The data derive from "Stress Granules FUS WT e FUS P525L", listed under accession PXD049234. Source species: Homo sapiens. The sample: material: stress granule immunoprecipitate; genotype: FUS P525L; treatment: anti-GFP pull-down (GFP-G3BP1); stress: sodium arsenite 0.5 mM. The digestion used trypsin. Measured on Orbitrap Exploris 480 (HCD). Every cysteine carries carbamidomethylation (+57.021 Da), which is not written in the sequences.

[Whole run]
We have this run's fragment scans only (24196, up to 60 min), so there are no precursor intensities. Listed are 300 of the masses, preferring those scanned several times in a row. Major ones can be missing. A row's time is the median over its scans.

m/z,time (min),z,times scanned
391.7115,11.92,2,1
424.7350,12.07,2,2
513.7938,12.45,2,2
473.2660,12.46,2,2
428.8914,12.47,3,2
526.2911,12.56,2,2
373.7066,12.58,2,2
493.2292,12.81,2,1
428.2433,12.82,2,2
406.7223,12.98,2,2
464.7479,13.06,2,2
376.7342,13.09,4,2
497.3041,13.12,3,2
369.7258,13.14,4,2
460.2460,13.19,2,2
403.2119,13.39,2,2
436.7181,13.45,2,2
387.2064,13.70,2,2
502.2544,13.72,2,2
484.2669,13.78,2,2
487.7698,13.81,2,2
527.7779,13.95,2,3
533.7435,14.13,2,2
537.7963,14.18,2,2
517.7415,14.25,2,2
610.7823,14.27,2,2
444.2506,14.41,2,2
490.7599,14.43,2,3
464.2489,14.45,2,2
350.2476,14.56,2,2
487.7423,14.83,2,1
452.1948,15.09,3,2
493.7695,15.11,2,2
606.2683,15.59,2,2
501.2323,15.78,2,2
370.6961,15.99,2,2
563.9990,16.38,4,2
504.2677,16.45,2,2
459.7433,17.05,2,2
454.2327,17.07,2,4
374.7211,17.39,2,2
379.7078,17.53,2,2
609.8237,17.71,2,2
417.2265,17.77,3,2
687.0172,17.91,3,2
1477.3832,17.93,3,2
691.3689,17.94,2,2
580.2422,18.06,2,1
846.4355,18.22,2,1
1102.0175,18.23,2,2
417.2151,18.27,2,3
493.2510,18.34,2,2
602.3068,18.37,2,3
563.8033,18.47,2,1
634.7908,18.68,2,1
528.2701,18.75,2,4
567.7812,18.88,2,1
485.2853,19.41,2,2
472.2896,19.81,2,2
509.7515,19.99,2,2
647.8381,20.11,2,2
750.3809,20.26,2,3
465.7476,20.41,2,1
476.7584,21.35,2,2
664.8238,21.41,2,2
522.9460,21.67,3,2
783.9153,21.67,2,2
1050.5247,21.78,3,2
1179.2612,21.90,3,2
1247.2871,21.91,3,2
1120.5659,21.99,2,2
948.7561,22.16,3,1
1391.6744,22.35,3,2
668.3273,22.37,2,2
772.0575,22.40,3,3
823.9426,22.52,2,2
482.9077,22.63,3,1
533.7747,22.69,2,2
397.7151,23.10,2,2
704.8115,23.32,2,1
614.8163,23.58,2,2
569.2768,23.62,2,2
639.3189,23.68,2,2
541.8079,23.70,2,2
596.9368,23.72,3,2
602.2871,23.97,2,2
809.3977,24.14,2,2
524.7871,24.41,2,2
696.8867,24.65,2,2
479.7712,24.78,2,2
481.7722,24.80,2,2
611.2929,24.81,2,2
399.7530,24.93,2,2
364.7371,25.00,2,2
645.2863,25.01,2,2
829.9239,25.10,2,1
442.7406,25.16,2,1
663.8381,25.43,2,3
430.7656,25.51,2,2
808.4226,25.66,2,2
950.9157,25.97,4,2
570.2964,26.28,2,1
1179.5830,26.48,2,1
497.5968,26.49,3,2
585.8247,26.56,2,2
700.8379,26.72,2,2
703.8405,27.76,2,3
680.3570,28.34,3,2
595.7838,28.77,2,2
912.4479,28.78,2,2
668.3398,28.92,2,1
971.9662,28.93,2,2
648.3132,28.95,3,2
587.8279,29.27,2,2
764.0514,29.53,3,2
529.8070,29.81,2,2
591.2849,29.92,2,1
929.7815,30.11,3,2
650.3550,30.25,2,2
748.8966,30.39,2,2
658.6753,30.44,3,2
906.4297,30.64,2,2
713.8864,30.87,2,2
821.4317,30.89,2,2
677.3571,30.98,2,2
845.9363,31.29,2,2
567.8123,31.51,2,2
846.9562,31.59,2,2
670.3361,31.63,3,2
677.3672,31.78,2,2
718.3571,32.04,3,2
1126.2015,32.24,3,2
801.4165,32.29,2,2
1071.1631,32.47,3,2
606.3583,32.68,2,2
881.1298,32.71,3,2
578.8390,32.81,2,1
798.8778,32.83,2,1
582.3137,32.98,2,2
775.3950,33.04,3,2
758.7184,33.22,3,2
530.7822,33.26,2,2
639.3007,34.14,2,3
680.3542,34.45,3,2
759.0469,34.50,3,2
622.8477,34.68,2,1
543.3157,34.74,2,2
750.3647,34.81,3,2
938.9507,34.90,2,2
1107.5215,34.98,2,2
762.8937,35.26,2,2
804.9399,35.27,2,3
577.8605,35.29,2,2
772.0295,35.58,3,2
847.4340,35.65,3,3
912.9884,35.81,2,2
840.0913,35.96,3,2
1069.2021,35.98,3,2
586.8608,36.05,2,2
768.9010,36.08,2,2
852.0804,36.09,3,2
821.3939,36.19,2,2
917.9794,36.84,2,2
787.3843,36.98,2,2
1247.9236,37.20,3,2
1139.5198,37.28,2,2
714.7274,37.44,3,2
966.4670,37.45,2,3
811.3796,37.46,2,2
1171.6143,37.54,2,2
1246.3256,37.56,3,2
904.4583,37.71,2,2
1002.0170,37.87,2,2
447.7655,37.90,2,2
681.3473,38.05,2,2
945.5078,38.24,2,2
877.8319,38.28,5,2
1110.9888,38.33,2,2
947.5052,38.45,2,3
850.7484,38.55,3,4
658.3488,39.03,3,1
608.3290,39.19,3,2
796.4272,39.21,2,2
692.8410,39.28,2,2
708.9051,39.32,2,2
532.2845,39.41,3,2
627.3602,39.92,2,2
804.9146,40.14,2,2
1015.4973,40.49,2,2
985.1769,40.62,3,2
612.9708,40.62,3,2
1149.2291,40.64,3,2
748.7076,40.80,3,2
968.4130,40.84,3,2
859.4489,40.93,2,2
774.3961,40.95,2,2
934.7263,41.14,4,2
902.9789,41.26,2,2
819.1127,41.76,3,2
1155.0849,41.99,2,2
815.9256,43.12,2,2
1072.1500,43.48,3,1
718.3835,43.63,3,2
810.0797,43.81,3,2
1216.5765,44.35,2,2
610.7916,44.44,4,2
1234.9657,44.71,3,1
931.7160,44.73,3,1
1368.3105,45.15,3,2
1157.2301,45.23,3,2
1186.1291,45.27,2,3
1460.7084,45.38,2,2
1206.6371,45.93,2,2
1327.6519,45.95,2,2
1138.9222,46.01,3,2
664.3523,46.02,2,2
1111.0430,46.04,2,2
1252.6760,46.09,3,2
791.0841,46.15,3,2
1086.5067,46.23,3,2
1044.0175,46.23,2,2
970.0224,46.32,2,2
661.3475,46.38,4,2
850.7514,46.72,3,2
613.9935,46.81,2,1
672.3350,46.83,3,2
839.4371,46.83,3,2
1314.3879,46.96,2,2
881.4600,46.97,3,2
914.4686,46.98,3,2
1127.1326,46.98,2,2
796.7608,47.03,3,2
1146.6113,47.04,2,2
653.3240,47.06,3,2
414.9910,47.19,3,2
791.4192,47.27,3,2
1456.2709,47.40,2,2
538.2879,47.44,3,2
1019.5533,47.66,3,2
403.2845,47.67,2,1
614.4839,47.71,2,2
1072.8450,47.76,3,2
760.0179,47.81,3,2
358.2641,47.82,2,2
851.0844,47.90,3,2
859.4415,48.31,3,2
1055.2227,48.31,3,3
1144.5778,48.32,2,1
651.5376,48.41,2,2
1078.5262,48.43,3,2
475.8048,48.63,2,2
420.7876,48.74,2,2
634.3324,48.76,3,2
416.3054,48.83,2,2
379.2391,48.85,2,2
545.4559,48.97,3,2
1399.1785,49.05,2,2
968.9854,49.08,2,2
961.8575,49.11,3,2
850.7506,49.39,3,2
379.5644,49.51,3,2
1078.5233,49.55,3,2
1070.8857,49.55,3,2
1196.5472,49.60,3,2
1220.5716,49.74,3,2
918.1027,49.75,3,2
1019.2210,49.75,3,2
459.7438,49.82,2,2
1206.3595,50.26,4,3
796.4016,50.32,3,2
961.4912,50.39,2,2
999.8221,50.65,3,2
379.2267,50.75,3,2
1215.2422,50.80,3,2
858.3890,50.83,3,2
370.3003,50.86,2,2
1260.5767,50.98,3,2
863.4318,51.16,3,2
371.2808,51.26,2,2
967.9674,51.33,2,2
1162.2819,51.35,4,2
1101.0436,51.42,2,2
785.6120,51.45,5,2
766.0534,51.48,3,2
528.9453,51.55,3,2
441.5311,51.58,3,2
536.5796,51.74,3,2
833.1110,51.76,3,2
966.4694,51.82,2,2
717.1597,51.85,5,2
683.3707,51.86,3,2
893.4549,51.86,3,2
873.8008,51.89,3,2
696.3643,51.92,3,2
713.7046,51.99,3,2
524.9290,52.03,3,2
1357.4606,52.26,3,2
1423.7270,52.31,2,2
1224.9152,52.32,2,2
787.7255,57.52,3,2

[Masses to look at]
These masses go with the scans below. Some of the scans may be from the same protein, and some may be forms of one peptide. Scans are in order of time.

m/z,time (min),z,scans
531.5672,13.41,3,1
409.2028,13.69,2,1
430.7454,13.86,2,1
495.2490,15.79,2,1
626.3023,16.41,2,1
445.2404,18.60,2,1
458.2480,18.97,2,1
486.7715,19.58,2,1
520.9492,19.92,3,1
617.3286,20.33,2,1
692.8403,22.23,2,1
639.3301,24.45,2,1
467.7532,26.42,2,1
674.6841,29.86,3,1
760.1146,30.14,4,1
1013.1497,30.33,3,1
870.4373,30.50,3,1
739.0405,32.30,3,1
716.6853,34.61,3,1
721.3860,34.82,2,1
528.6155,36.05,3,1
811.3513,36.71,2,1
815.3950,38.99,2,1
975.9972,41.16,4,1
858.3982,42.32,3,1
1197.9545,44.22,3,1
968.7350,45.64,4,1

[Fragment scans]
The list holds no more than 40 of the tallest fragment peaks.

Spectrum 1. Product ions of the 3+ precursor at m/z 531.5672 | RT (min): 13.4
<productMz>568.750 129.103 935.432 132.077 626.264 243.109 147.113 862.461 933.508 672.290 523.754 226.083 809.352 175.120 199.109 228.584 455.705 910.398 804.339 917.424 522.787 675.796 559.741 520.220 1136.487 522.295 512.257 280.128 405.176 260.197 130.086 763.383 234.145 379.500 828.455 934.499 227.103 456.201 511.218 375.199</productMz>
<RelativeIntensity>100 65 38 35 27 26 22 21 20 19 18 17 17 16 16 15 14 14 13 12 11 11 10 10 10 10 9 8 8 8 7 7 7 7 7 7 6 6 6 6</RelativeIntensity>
Possible peptides:
- NQVDPETHCHAER [99%]
Explained peaks:
568.750  y9++
626.264  y10++
243.109  b2+
672.290  y5+
226.083  b2-NH3+
809.352  y6+
175.120  y1+
199.109  int(PE-CO)
455.705  y7++
910.398  y7+
675.796  y11++
559.741  y9-H2O++
520.220  y8++
1136.487  y9+
512.257  y4+
405.176  y6++
227.103  int(PE)
511.218  y8-H2O++
375.199  y3+
Further peaks fit a co-eluting peptide: KGDSSAEELK/2 at m/z 532.27, with y1+ 147.113, y2+ 260.197, y7+ 763.383, b8+ 804.339, b9+ 917.424, y9+ 935.432

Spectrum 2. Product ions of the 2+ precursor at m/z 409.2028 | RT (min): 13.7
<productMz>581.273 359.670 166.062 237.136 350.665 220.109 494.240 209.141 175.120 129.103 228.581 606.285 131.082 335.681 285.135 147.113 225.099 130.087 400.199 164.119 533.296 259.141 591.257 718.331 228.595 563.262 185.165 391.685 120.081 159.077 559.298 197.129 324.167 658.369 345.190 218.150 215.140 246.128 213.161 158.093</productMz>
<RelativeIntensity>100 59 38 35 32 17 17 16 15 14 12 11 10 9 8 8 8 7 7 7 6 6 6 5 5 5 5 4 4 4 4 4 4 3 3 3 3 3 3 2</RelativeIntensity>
Possible peptides:
- VHSSMTR [95%]
Explained peaks:
581.273  y5+
359.670  y6++
237.136  b2+
350.665  y6-H2O++
494.240  y4+
209.141  a2+
175.120  y1+
225.099  int(HS)
400.199  precursor-H2O++
259.141  y2-NH3+
718.331  y6+
563.262  y5-H2O+
324.167  b3+
158.093  y1-NH3+

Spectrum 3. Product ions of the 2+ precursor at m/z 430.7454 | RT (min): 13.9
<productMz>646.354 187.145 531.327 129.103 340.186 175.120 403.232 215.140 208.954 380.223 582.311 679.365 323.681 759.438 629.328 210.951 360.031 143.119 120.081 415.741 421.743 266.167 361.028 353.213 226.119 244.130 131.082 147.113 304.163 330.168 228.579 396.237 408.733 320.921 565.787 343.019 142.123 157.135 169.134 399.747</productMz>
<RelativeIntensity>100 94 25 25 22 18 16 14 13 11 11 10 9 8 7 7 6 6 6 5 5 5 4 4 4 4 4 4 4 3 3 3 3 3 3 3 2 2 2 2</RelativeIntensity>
Possible peptides:
- TLDKVER [99%]
Explained peaks:
646.354  y5+
187.145  a2+
531.327  y4+
175.120  y1+
403.232  y3+
215.140  b2+
380.223  y6++
323.681  y5++
759.438  y6+
629.328  y5-NH3+
421.743  precursor-H2O++
266.167  y4++
244.130  int(DK)
304.163  y2+
330.168  b3+

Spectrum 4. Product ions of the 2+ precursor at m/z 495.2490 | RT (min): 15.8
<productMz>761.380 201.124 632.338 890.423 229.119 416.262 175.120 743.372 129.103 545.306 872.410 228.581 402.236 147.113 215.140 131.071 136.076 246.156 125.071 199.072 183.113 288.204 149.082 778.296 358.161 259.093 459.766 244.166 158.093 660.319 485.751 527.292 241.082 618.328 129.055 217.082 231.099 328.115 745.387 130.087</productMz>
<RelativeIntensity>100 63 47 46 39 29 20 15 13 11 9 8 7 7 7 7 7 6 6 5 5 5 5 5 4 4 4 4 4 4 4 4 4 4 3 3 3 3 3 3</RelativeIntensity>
Possible peptides:
- VEESEGALR [99%]
Explained peaks:
761.380  y7+
201.124  a2+
632.338  y6+
890.423  y8+
229.119  b2+
416.262  y4+
175.120  y1+
743.372  y7-H2O+
545.306  y5+
872.410  y8-H2O+
199.072  int(ES-H2O)
288.204  y2+
358.161  b3+
259.093  int(EE)
158.093  y1-NH3+
527.292  y5-H2O+
241.082  int(EE-H2O)
217.082  int(ES)
231.099  int(EE-CO)

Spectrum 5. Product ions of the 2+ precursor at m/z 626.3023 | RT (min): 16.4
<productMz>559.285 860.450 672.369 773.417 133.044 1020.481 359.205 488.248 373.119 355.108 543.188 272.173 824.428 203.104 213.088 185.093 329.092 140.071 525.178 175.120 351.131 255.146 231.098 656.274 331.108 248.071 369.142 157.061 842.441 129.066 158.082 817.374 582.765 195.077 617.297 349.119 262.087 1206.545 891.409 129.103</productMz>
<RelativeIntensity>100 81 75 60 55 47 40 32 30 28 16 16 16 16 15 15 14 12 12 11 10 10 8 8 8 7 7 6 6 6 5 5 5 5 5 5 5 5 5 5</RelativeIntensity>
Possible peptides:
- QLQEEQASYR [60%]
- something unlisted [40%]
Explained peaks:
175.120  y1+
617.297  precursor-H2O++

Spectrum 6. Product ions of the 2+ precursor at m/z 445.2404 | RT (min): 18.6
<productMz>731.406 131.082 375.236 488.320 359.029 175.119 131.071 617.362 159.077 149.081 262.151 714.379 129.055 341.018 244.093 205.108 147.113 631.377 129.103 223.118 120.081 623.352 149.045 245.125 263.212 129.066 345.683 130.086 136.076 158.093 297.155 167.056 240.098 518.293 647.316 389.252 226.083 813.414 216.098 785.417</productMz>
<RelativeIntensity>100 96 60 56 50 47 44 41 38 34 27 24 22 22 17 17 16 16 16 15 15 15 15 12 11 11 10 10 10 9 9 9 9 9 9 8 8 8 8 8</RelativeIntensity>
Possible peptides:
- SANELLSR [99%]
Explained peaks:
731.406  y6+
131.082  a2+
375.236  y3+
488.320  y4+
175.119  y1+
617.362  y5+
159.077  b2+
262.151  y2+
714.379  y6-NH3+
244.093  int(NE)
245.125  a3+
158.093  y1-NH3+
226.083  int(NE-H2O)
216.098  int(NE-CO)
785.417  y7-NH3+

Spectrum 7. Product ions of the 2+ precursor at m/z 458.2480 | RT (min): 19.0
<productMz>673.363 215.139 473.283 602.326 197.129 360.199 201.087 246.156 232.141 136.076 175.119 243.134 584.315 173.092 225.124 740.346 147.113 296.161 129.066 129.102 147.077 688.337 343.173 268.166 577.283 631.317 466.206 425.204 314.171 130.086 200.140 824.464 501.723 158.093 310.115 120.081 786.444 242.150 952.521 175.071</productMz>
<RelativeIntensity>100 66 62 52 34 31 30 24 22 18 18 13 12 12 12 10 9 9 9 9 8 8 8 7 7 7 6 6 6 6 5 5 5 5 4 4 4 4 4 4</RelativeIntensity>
Possible peptides:
- ELAELQGR [99%]
Explained peaks:
673.363  y6+
215.139  a2+
473.283  y4+
602.326  y5+
360.199  y3+
201.087  int(AE)
232.141  y2+
175.119  y1+
243.134  b2+
584.315  y5-H2O+
173.092  int(AE-CO)
225.124  b2-H2O+
296.161  b3-H2O+
343.173  y3-NH3+
425.204  b4-H2O+
314.171  b3+
158.093  y1-NH3+
786.444  y7+
242.150  int(LQ)

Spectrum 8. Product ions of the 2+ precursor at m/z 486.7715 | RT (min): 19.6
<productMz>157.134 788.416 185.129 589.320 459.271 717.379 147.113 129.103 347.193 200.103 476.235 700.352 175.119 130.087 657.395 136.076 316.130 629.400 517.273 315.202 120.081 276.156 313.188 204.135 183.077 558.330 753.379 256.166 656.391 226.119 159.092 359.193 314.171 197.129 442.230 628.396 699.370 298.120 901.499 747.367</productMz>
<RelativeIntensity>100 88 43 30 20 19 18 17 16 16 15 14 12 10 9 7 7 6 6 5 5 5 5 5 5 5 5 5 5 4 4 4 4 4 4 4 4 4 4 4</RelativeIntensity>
Possible peptides:
- ALAQLEAEK [99%]
Explained peaks:
157.134  a2+
788.416  y7+
185.129  b2+
589.320  y5+
717.379  y6+
147.113  y1+
129.103  y1-H2O+
347.193  y3+
200.103  int(AQ)
476.235  y4+
700.352  y6-NH3+
130.087  y1-NH3+
276.156  y2+
313.188  int(LAQ)
256.166  b3+
359.193  y6++
314.171  int(LEA)
442.230  int(AQLE)
699.370  y6-H2O+
901.499  y8+

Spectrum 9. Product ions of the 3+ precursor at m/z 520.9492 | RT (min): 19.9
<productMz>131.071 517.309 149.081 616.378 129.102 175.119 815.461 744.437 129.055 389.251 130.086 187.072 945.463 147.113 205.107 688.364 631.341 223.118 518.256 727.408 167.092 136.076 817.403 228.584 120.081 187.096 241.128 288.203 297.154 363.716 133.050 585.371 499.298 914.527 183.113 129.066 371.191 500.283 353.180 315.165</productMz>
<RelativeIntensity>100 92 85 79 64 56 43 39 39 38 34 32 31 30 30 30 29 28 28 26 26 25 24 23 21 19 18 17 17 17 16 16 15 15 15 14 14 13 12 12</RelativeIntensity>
Possible peptides:
- KQSSSLGEQVQTLR [99%]
Explained peaks:
517.309  y4+
616.378  y5+
175.119  y1+
744.437  y6+
389.251  y3+
187.072  int(GE)
945.463  b9+
688.364  b7+
631.341  b6+
518.256  b5+
727.408  y6-NH3+
817.403  b8+
120.081  b2-H2O++
288.203  y2+
363.716  y6-H2O++
499.298  y4-H2O+
500.283  y4-NH3+

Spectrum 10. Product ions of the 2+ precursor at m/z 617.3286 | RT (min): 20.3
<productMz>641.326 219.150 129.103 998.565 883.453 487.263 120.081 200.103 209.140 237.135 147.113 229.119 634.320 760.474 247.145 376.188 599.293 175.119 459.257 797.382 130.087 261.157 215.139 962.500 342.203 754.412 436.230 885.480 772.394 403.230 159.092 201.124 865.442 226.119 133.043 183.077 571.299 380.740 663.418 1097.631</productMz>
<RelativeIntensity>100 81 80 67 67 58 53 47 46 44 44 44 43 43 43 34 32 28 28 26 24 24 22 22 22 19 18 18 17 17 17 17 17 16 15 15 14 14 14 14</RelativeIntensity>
Possible peptides:
- ASLDKELMAQK [60%]
- something unlisted [40%]
Explained peaks:
129.103  y1-H2O+
147.113  y1+
130.087  y1-NH3+
962.500  y8+

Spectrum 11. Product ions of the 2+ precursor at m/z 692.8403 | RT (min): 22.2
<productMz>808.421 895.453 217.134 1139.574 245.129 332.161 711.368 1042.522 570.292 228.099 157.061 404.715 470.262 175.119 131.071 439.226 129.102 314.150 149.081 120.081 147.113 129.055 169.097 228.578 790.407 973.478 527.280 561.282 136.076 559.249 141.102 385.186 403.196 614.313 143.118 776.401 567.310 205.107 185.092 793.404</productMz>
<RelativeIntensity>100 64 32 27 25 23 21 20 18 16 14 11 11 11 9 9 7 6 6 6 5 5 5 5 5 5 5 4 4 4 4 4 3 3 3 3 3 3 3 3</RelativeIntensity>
Possible peptides:
- SSAPFSPPSGPPEK [99%]
Explained peaks:
808.421  y8+
895.453  y9+
217.134  int(PF-CO)
1139.574  y11+
245.129  int(PF)
332.161  int(PFS)
711.368  y7+
1042.522  y10+
570.292  y11++
228.099  b3-H2O+
157.061  b2-H2O+
404.715  y8++
470.262  y4+
439.226  y9-H2O++
129.102  y1-H2O+
314.150  int(PFS-H2O)
120.081  imm. F
147.113  y1+
169.097  int(AP)
790.407  y8-H2O+
527.280  y5+
561.282  y11-H2O++
559.249  b6-H2O+
141.102  int(AP-CO)
403.196  int(SAPF)
614.313  y6+
185.092  int(SP)

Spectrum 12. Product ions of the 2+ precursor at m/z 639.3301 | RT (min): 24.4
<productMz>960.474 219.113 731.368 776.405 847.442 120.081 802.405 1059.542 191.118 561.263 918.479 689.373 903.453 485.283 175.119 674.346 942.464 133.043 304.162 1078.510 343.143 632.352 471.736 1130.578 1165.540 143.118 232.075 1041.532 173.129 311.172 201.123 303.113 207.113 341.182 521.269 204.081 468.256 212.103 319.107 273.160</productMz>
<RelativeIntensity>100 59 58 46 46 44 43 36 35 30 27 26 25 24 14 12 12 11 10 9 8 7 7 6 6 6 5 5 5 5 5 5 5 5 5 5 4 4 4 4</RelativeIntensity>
Possible peptides:
- FAVGTAGLGAEER [99%]
Explained peaks:
960.474  y10+
219.113  b2+
731.368  y7+
120.081  imm. F
802.405  y8+
1059.542  y11+
191.118  a2+
561.263  y5+
903.453  y9+
175.119  y1+
674.346  y6+
942.464  y10-H2O+
304.162  y2+
471.736  y10-H2O++
1130.578  y12+
1041.532  y11-H2O+
521.269  y11-H2O++

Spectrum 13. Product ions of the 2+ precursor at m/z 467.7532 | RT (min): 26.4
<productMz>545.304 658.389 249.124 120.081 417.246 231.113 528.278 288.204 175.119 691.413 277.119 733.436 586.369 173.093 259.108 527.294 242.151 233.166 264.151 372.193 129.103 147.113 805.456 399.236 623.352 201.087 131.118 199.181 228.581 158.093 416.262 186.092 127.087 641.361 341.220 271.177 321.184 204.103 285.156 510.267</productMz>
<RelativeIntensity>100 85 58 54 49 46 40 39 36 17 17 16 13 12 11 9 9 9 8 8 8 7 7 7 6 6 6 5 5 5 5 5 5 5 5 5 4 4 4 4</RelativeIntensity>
Possible peptides:
- EFLQELR [99%]
Explained peaks:
545.304  y4+
658.389  y5+
249.124  a2+
120.081  imm. F
417.246  y3+
528.278  y4-NH3+
288.204  y2+
175.119  y1+
277.119  b2+
259.108  b2-H2O+
527.294  y4-H2O+
242.151  int(LQ)
264.151  y4-H2O++
372.193  b3-H2O+
805.456  y6+
399.236  y3-H2O+
158.093  y1-NH3+
641.361  y5-NH3+
271.177  y2-NH3+
321.184  y5-NH3++

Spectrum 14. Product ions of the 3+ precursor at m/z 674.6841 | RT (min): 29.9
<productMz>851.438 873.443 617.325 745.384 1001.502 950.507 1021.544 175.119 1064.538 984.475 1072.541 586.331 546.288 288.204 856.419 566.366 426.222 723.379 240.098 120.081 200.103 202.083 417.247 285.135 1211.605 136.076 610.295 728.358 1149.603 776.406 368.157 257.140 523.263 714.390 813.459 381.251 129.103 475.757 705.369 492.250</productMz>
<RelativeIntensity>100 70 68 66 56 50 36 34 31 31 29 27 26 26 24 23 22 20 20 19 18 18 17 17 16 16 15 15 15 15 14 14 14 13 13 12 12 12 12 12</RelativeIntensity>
Possible peptides:
- SNLAHSLQVAQQQAEELR [99%]
Explained peaks:
851.438  b8+
873.443  y7+
617.325  y5+
745.384  y6+
1001.502  y8+
950.507  b9+
1021.544  b10+
175.119  y1+
984.475  y8-NH3+
1072.541  y9+
546.288  y4+
288.204  y2+
856.419  y7-NH3+
426.222  b8++
723.379  b7+
200.103  int(AQ)
202.083  b2+
417.247  y3+
610.295  b6+
728.358  y6-NH3+
1149.603  b11+
523.263  b5+
475.757  b9++
705.369  b7-H2O+
492.250  y8-H2O++

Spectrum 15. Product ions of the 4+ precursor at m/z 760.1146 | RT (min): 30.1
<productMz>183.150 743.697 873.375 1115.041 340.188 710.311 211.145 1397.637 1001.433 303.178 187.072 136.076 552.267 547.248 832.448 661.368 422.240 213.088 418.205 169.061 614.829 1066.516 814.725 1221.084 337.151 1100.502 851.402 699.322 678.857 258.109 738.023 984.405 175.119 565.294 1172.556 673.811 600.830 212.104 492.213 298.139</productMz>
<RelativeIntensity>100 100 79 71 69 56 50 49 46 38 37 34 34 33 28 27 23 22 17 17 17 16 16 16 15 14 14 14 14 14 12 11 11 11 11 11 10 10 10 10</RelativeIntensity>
Possible peptides:
- EGAPIEPDPPVSHWKPEAVQYYEDGAR [99%]
Explained peaks:
183.150  int(PI-CO)
743.697  y19+++
873.375  y7+
1115.041  y19++
340.188  int(PIE)
710.311  y6+
211.145  int(PI)
1397.637  y12+
1001.433  y8+
303.178  y3+
187.072  b2+
136.076  imm. Y
552.267  int(PIEPD)
547.248  y5+
213.088  int(PD)
418.205  y4+
169.061  b2-H2O+
1066.516  y18++
1221.084  y21++
337.151  b4-H2O+
1100.502  y9+
699.322  y12++
258.109  b3+
984.405  y8-NH3+
175.119  y1+
1172.556  y20++
492.213  y8-H2O++
298.139  int(PEA)

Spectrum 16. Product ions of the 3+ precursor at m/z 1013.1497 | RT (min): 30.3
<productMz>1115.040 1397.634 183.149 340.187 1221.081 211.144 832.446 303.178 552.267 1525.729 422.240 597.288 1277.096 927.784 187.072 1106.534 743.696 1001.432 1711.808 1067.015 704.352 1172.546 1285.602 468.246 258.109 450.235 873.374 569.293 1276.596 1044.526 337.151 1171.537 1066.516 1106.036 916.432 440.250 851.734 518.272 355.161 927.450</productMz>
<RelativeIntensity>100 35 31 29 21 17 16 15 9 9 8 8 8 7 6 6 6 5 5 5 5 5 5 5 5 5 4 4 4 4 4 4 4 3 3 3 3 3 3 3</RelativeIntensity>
Same neutral mass as scan 15, in a different charge state and at about the same time. The peaks in common include scan 15's y3+, y7+, y8+, y12+, y18++, y19++, y20++ and y21++.
Possible peptides:
- EGAPIEPDPPVSHWKPEAVQYYEDGAR [99%]
Explained peaks:
1115.040  y19++
1397.634  y12+
183.149  int(PI-CO)
340.187  int(PIE)
1221.081  y21++
211.144  int(PI)
303.178  y3+
552.267  int(PIEPD)
1525.729  y13+
597.288  b6+
1277.096  y22-NH3++
927.784  y24+++ M+1
187.072  b2+
1106.534  y19-NH3++
1001.432  y8+
1711.808  y14+
1067.015  y18++ M+1
704.352  int(PPVSHW)
1172.546  y20++
1285.602  y22++
468.246  b5+
258.109  b3+
450.235  b5-H2O+
873.374  y7+
569.293  a6+
1276.596  y22-H2O++
337.151  b4-H2O+
1171.537  y10+
1066.516  y18++
1106.036  y19-H2O++
916.432  y15-NH3++
440.250  a5+
518.272  int(PPVSH)
355.161  b4+
927.450  y24+++

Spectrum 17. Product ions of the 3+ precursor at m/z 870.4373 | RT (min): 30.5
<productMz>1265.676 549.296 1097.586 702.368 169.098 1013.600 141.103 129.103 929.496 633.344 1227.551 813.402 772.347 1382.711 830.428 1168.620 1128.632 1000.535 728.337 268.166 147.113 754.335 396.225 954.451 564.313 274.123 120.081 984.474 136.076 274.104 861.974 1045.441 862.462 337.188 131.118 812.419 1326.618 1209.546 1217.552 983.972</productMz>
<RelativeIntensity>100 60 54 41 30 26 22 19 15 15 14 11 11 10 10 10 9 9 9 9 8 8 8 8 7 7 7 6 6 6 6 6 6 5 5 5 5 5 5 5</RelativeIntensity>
Possible peptides:
- GDTPASATAGDTLSVPAPAVQPEESLK [90%]
Explained peaks:
1265.676  y12+
549.296  y10++
1097.586  y10+
702.368  y6+
169.098  int(PA)
141.103  int(PA-CO)
129.103  y1-H2O+
929.496  y8+
633.344  y12++
1227.551  b14-H2O+
813.402  y7-NH3+
772.347  b9+
830.428  y7+
1168.620  y11+
1000.535  y9+
268.166  int(VPA)
147.113  y1+
754.335  b9-H2O+
396.225  int(PAVQ)
564.313  int(PAPAVQ)
274.104  b3+
1045.441  b12+
337.188  int(PAPA)
812.419  y7-H2O+
1326.618  b15-H2O+

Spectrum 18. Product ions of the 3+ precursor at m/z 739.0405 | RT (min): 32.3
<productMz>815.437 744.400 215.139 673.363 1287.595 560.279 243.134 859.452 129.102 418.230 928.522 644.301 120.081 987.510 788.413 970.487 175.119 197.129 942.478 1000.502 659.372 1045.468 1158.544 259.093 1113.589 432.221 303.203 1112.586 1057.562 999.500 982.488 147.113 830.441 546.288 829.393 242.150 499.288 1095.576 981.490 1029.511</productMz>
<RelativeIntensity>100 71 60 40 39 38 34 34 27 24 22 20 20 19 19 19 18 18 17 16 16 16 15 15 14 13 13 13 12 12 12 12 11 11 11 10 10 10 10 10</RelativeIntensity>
Possible peptides:
- LEAEKEELSEEIAALQQER [99%]
Explained peaks:
815.437  y7+
744.400  y6+
215.139  a2+
673.363  y5+
1287.595  b11+
560.279  y4+
243.134  b2+
928.522  y8+
644.301  b11++
175.119  y1+
942.478  b8+
1158.544  b10+
259.093  int(EE)
432.221  y3+
1057.562  y9+
829.393  b7+
242.150  int(LQ)
1029.511  b9+

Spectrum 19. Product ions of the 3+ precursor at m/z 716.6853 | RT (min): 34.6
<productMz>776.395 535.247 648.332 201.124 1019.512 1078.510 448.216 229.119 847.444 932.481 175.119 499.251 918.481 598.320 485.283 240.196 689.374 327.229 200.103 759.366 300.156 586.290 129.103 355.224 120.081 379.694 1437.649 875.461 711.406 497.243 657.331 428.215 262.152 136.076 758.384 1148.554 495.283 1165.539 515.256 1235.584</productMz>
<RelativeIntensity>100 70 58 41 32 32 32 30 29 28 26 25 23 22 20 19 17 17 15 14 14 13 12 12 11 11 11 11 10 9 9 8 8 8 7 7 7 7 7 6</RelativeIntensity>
Possible peptides:
- DLAQAVLSDSESGVQLSGSER [99%]
Explained peaks:
776.395  y7+
535.247  y5+
648.332  y6+
201.124  a2+
1019.512  y10+
448.216  y4+
229.119  b2+
932.481  y9+
175.119  y1+
499.251  b5+
598.320  b6+
200.103  int(AQ)
759.366  y7-NH3+
300.156  b3+
379.694  y7-H2O++
1437.649  y14+
875.461  y8+
711.406  b7+
428.215  b4+
758.384  y7-H2O+
1148.554  y11+
1235.584  y12+

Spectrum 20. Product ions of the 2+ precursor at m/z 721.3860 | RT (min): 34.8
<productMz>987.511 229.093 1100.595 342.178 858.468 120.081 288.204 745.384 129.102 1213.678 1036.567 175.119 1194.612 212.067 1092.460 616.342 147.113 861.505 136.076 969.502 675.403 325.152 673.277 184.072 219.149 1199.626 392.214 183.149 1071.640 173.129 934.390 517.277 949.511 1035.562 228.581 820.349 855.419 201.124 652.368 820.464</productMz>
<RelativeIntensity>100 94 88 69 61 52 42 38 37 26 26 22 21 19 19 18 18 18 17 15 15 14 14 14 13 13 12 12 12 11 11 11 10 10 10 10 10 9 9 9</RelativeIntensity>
Possible peptides:
- NNLLEIEVNDLR [99%]
Explained peaks:
987.511  y8+
229.093  b2+
1100.595  y9+
342.178  b3+
858.468  y7+
288.204  y2+
745.384  y6+
1213.678  y10+
175.119  y1+
212.067  b2-NH3+
616.342  y5+
969.502  y8-H2O+
325.152  b3-NH3+
517.277  y4+

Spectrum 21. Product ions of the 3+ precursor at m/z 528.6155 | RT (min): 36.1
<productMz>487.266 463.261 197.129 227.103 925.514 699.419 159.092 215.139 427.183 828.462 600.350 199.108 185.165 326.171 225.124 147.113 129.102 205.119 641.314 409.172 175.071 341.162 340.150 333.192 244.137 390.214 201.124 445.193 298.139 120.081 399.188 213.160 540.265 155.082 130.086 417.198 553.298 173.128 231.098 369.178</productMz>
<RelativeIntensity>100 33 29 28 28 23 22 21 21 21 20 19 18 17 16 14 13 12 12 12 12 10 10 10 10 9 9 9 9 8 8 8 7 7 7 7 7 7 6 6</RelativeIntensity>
Possible peptides:
- ELDSITPEVLPGWK [99%]
Explained peaks:
487.266  y4+
463.261  y8++
227.103  int(PE)
925.514  y8+
699.419  y6+
159.092  imm. W
215.139  a2+
427.183  b4-H2O+
828.462  y7+
600.350  y5+
199.108  int(TP)
185.165  int(VL-CO)
326.171  int(PEV)
225.124  b2-H2O+
147.113  y1+
129.102  y1-H2O+
641.314  b6-H2O+
341.162  int(PGW)
340.150  b3-H2O+
333.192  y2+
244.137  y4++
390.214  y3+
201.124  int(SI)
445.193  b4+
213.160  int(VL)
540.265  b5-H2O+
155.082  int(PG)
130.086  y1-NH3+
417.198  a4+
173.128  int(SI-CO)

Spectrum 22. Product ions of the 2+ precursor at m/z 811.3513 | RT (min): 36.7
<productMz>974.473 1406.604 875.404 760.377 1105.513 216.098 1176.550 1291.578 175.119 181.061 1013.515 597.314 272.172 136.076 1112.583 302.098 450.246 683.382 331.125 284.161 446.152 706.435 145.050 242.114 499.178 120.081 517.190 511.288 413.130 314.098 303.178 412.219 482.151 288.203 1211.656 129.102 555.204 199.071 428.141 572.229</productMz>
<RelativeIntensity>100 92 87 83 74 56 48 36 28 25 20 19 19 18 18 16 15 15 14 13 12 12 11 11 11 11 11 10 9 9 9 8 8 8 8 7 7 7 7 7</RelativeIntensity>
Possible peptides:
- SQDDAMVDYFFQR [99%]
Explained peaks:
974.473  y7+
1406.604  y11+
875.404  y6+
760.377  y5+
1105.513  y8+
216.098  b2+
1176.550  y9+
1291.578  y10+
175.119  y1+
597.314  y4+
136.076  imm. Y
302.098  int(DDA)
450.246  y3+
331.125  b3+
446.152  b4+
499.178  b5-H2O+
120.081  imm. F
517.190  b5+
314.098  b3-NH3+
303.178  y2+
199.071  b2-NH3+
428.141  b4-H2O+

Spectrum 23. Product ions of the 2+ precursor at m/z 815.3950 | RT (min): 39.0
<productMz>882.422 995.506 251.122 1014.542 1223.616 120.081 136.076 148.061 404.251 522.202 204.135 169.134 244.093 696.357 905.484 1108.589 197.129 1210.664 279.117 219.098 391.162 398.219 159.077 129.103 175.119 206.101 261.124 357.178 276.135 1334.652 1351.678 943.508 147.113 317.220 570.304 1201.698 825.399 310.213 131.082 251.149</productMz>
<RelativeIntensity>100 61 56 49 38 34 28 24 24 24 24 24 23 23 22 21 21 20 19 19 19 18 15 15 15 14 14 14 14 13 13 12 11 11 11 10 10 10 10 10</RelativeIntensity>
Possible peptides:
- MFQDLLGEYESLGK [99%]
Explained peaks:
882.422  y8+
995.506  y9+
251.122  a2+
1223.616  y11+
120.081  imm. F
136.076  imm. Y
404.251  y4+
522.202  b4+
204.135  y2+
244.093  int(QD)
696.357  y6+
1108.589  y10+
279.117  b2+
391.162  int(FQD)
129.103  y1-H2O+
357.178  int(QDL)
276.135  int(FQ)
1334.652  y12-NH3+
1351.678  y12+
147.113  y1+
317.220  y3+
825.399  y7+

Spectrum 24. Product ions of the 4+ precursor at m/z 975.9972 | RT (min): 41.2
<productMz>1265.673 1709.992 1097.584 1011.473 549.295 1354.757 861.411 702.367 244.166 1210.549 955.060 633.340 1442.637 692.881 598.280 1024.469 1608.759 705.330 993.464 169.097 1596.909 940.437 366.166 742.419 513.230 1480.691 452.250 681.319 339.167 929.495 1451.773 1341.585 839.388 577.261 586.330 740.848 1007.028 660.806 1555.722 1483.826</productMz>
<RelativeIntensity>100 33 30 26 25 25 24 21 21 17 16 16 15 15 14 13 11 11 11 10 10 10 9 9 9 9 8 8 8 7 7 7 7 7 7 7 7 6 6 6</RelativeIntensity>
Possible peptides:
- (pyro)-QKGDTPASATAPTEAAQIISAAGDTLSVPAPAVQPEESLK [90%]
Explained peaks:
1265.673  y12+
1097.584  y10+
1011.473  b11+
549.295  y10++
702.367  y6+
633.340  y12++
598.280  int(PTEAAQ)
1608.759  b17+
705.330  b15++
993.464  b11-H2O+
169.097  int(PA)
940.437  b10+
513.230  b5+
1480.691  b16+
681.319  b7+
929.495  y8+
1451.773  y14+
839.388  b9+
740.848  b16++
660.806  b14-H2O++

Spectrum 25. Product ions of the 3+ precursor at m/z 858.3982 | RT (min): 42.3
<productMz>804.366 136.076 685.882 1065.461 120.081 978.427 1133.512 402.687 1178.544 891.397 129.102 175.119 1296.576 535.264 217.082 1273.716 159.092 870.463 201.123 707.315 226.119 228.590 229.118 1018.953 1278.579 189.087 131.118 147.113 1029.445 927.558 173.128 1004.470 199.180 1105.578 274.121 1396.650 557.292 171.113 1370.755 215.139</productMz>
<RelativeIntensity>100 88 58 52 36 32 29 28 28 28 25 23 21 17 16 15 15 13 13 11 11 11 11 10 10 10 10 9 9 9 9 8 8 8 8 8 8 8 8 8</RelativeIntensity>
Possible peptides:
- SESGGLGVSMVEYVLSSSPGDSCLR [99%]
Explained peaks:
804.366  y7+
136.076  imm. Y
1065.461  y10+
978.427  y9+
1133.512  b12+
402.687  y7++
1178.544  y11+
891.397  y8+
175.119  y1+
1296.576  b13+
535.264  y4+
217.082  b2+
201.123  int(LS)
707.315  y6+
229.118  int(VE)
189.087  a2+
173.128  int(LS-CO)
1004.470  b11+
274.121  int(CL)
171.113  int(GL)

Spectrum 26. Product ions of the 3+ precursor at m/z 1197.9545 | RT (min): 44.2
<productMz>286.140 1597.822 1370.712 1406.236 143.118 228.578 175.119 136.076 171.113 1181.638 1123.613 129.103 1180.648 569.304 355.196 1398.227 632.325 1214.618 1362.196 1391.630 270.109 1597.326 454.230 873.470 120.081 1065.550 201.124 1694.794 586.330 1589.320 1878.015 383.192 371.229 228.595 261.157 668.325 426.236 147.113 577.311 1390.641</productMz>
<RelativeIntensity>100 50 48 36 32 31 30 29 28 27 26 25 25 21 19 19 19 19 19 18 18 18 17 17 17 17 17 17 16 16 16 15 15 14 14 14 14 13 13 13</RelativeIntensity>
Possible peptides:
- GIDLPDGIAPSSASIINSQNEYLIHLLQELENK [90%]
Explained peaks:
286.140  b3+
1597.822  y29++ M+1
1370.712  y24++
1406.236  y25++
143.118  a2+
136.076  imm. Y
171.113  b2+
1123.613  y9+
129.103  y1-H2O+
632.325  y5+
1362.196  y24-NH3++
270.109  int(PDG)
1597.326  y29++
454.230  int(PDGIA)
873.470  y7+
201.124  int(SI)
383.192  int(LPDG)
261.157  y2+
668.325  b7+
147.113  y1+

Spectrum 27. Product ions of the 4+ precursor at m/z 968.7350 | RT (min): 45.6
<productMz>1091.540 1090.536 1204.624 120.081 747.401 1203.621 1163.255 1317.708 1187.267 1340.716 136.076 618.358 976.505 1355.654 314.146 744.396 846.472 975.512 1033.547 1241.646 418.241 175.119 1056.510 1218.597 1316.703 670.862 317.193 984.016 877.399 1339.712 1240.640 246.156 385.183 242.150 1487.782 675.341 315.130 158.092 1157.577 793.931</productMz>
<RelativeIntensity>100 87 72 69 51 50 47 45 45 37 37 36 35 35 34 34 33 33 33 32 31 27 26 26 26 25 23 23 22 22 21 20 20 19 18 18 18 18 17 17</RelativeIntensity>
Possible peptides:
- NAQAPPRPGACLEEDTVVAVLNTIHEIVSDSLDNAR [90%]
Explained peaks:
1163.255  y32+++
1355.654  y12+
314.146  b3+
1033.547  y19++
175.119  y1+
1218.597  y11+
984.016  y18++
877.399  y8+
246.156  y2+
385.183  b4+
675.341  y6+
158.092  a2+

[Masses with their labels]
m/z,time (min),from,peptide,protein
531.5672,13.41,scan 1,NQVDPETHCHAER,APOBEC3F (or a close relative)
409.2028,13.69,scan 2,VHSSMTR,PGAM5
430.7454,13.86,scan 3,TLDKVER,CROCC
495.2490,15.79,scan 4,VEESEGALR,CROCC
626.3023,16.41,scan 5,QLQEEQASYR (uncertain),"CROCC, if the peptide is right"
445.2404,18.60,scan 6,SANELLSR,CROCC
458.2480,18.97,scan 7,ELAELQGR,CROCC
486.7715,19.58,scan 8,ALAQLEAEK,CROCC
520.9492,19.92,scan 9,KQSSSLGEQVQTLR,CROCC
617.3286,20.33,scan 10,ASLDKELMAQK (uncertain),"CROCC, if the peptide is right"
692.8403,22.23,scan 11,SSAPFSPPSGPPEK,CROCC
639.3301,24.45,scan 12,FAVGTAGLGAEER,B3GALT6
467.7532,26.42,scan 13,EFLQELR,CROCC (or a close relative)
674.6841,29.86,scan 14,SNLAHSLQVAQQQAEELR,CROCC
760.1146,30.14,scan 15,EGAPIEPDPPVSHWKPEAVQYYEDGAR,PGAM5
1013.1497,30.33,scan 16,EGAPIEPDPPVSHWKPEAVQYYEDGAR,PGAM5
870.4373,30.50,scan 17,GDTPASATAGDTLSVPAPAVQPEESLK,a variant or close relative of IMMT
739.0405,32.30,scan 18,LEAEKEELSEEIAALQQER,CROCC
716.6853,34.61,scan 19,DLAQAVLSDSESGVQLSGSER,CROCC
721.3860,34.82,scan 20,NNLLEIEVNDLR,MPHOSPH9
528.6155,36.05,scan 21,ELDSITPEVLPGWK,IMMT
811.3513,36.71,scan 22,SQDDAMVDYFFQR,PUM1
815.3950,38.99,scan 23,MFQDLLGEYESLGK,MPHOSPH9
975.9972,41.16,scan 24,(pyro)-QKGDTPASATAPTEAAQIISAAGDTLSVPAPAVQPEESLK,IMMT
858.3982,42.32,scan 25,SESGGLGVSMVEYVLSSSPGDSCLR,PUM1
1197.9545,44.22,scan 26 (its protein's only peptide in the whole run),GIDLPDGIAPSSASIINSQNEYLIHLLQELENK,CEP290 (rests on one peptide)
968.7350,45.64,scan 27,NAQAPPRPGACLEEDTVVAVLNTIHEIVSDSLDNAR,ARVCF

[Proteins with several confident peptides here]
- Scans 2, 15 and 16: 2 peptides of Serine/threonine-protein phosphatase PGAM5, mitochondrial (PGAM5, Q96HS1). These scans cover residues 146-152 and 177-203 of its 289 residues.
- Scans 3, 4, 6, 7, 8, 9, 11, 13, 14, 18 and 19: 11 peptides of Rootletin (CROCC, Q5TZA2). These scans cover residues 455-475, 596-603, 606-623, 1031-1049, 1302-1309, 1513-1519, 1717-1725, 1782-1795, 1853-1861, 1881-1887 and 2004-2017 of its 2017 residues. 1 of the peptides could also come from a close relative. Scans 5 and 10 may belong here too.
- Scans 17, 21 and 24: 3 peptides of MICOS complex subunit MIC60 (IMMT, Q16891) or of its close relatives.
- Scans 20 and 23: 2 peptides of M-phase phosphoprotein 9 (MPHOSPH9, Q99550). These scans cover residues 668-679 and 744-757 of its 1183 residues.
- Scans 22 and 25: 2 peptides of Pumilio homolog 1 (PUM1, Q14671). These scans cover residues 75-87 and 212-236 of its 1186 residues.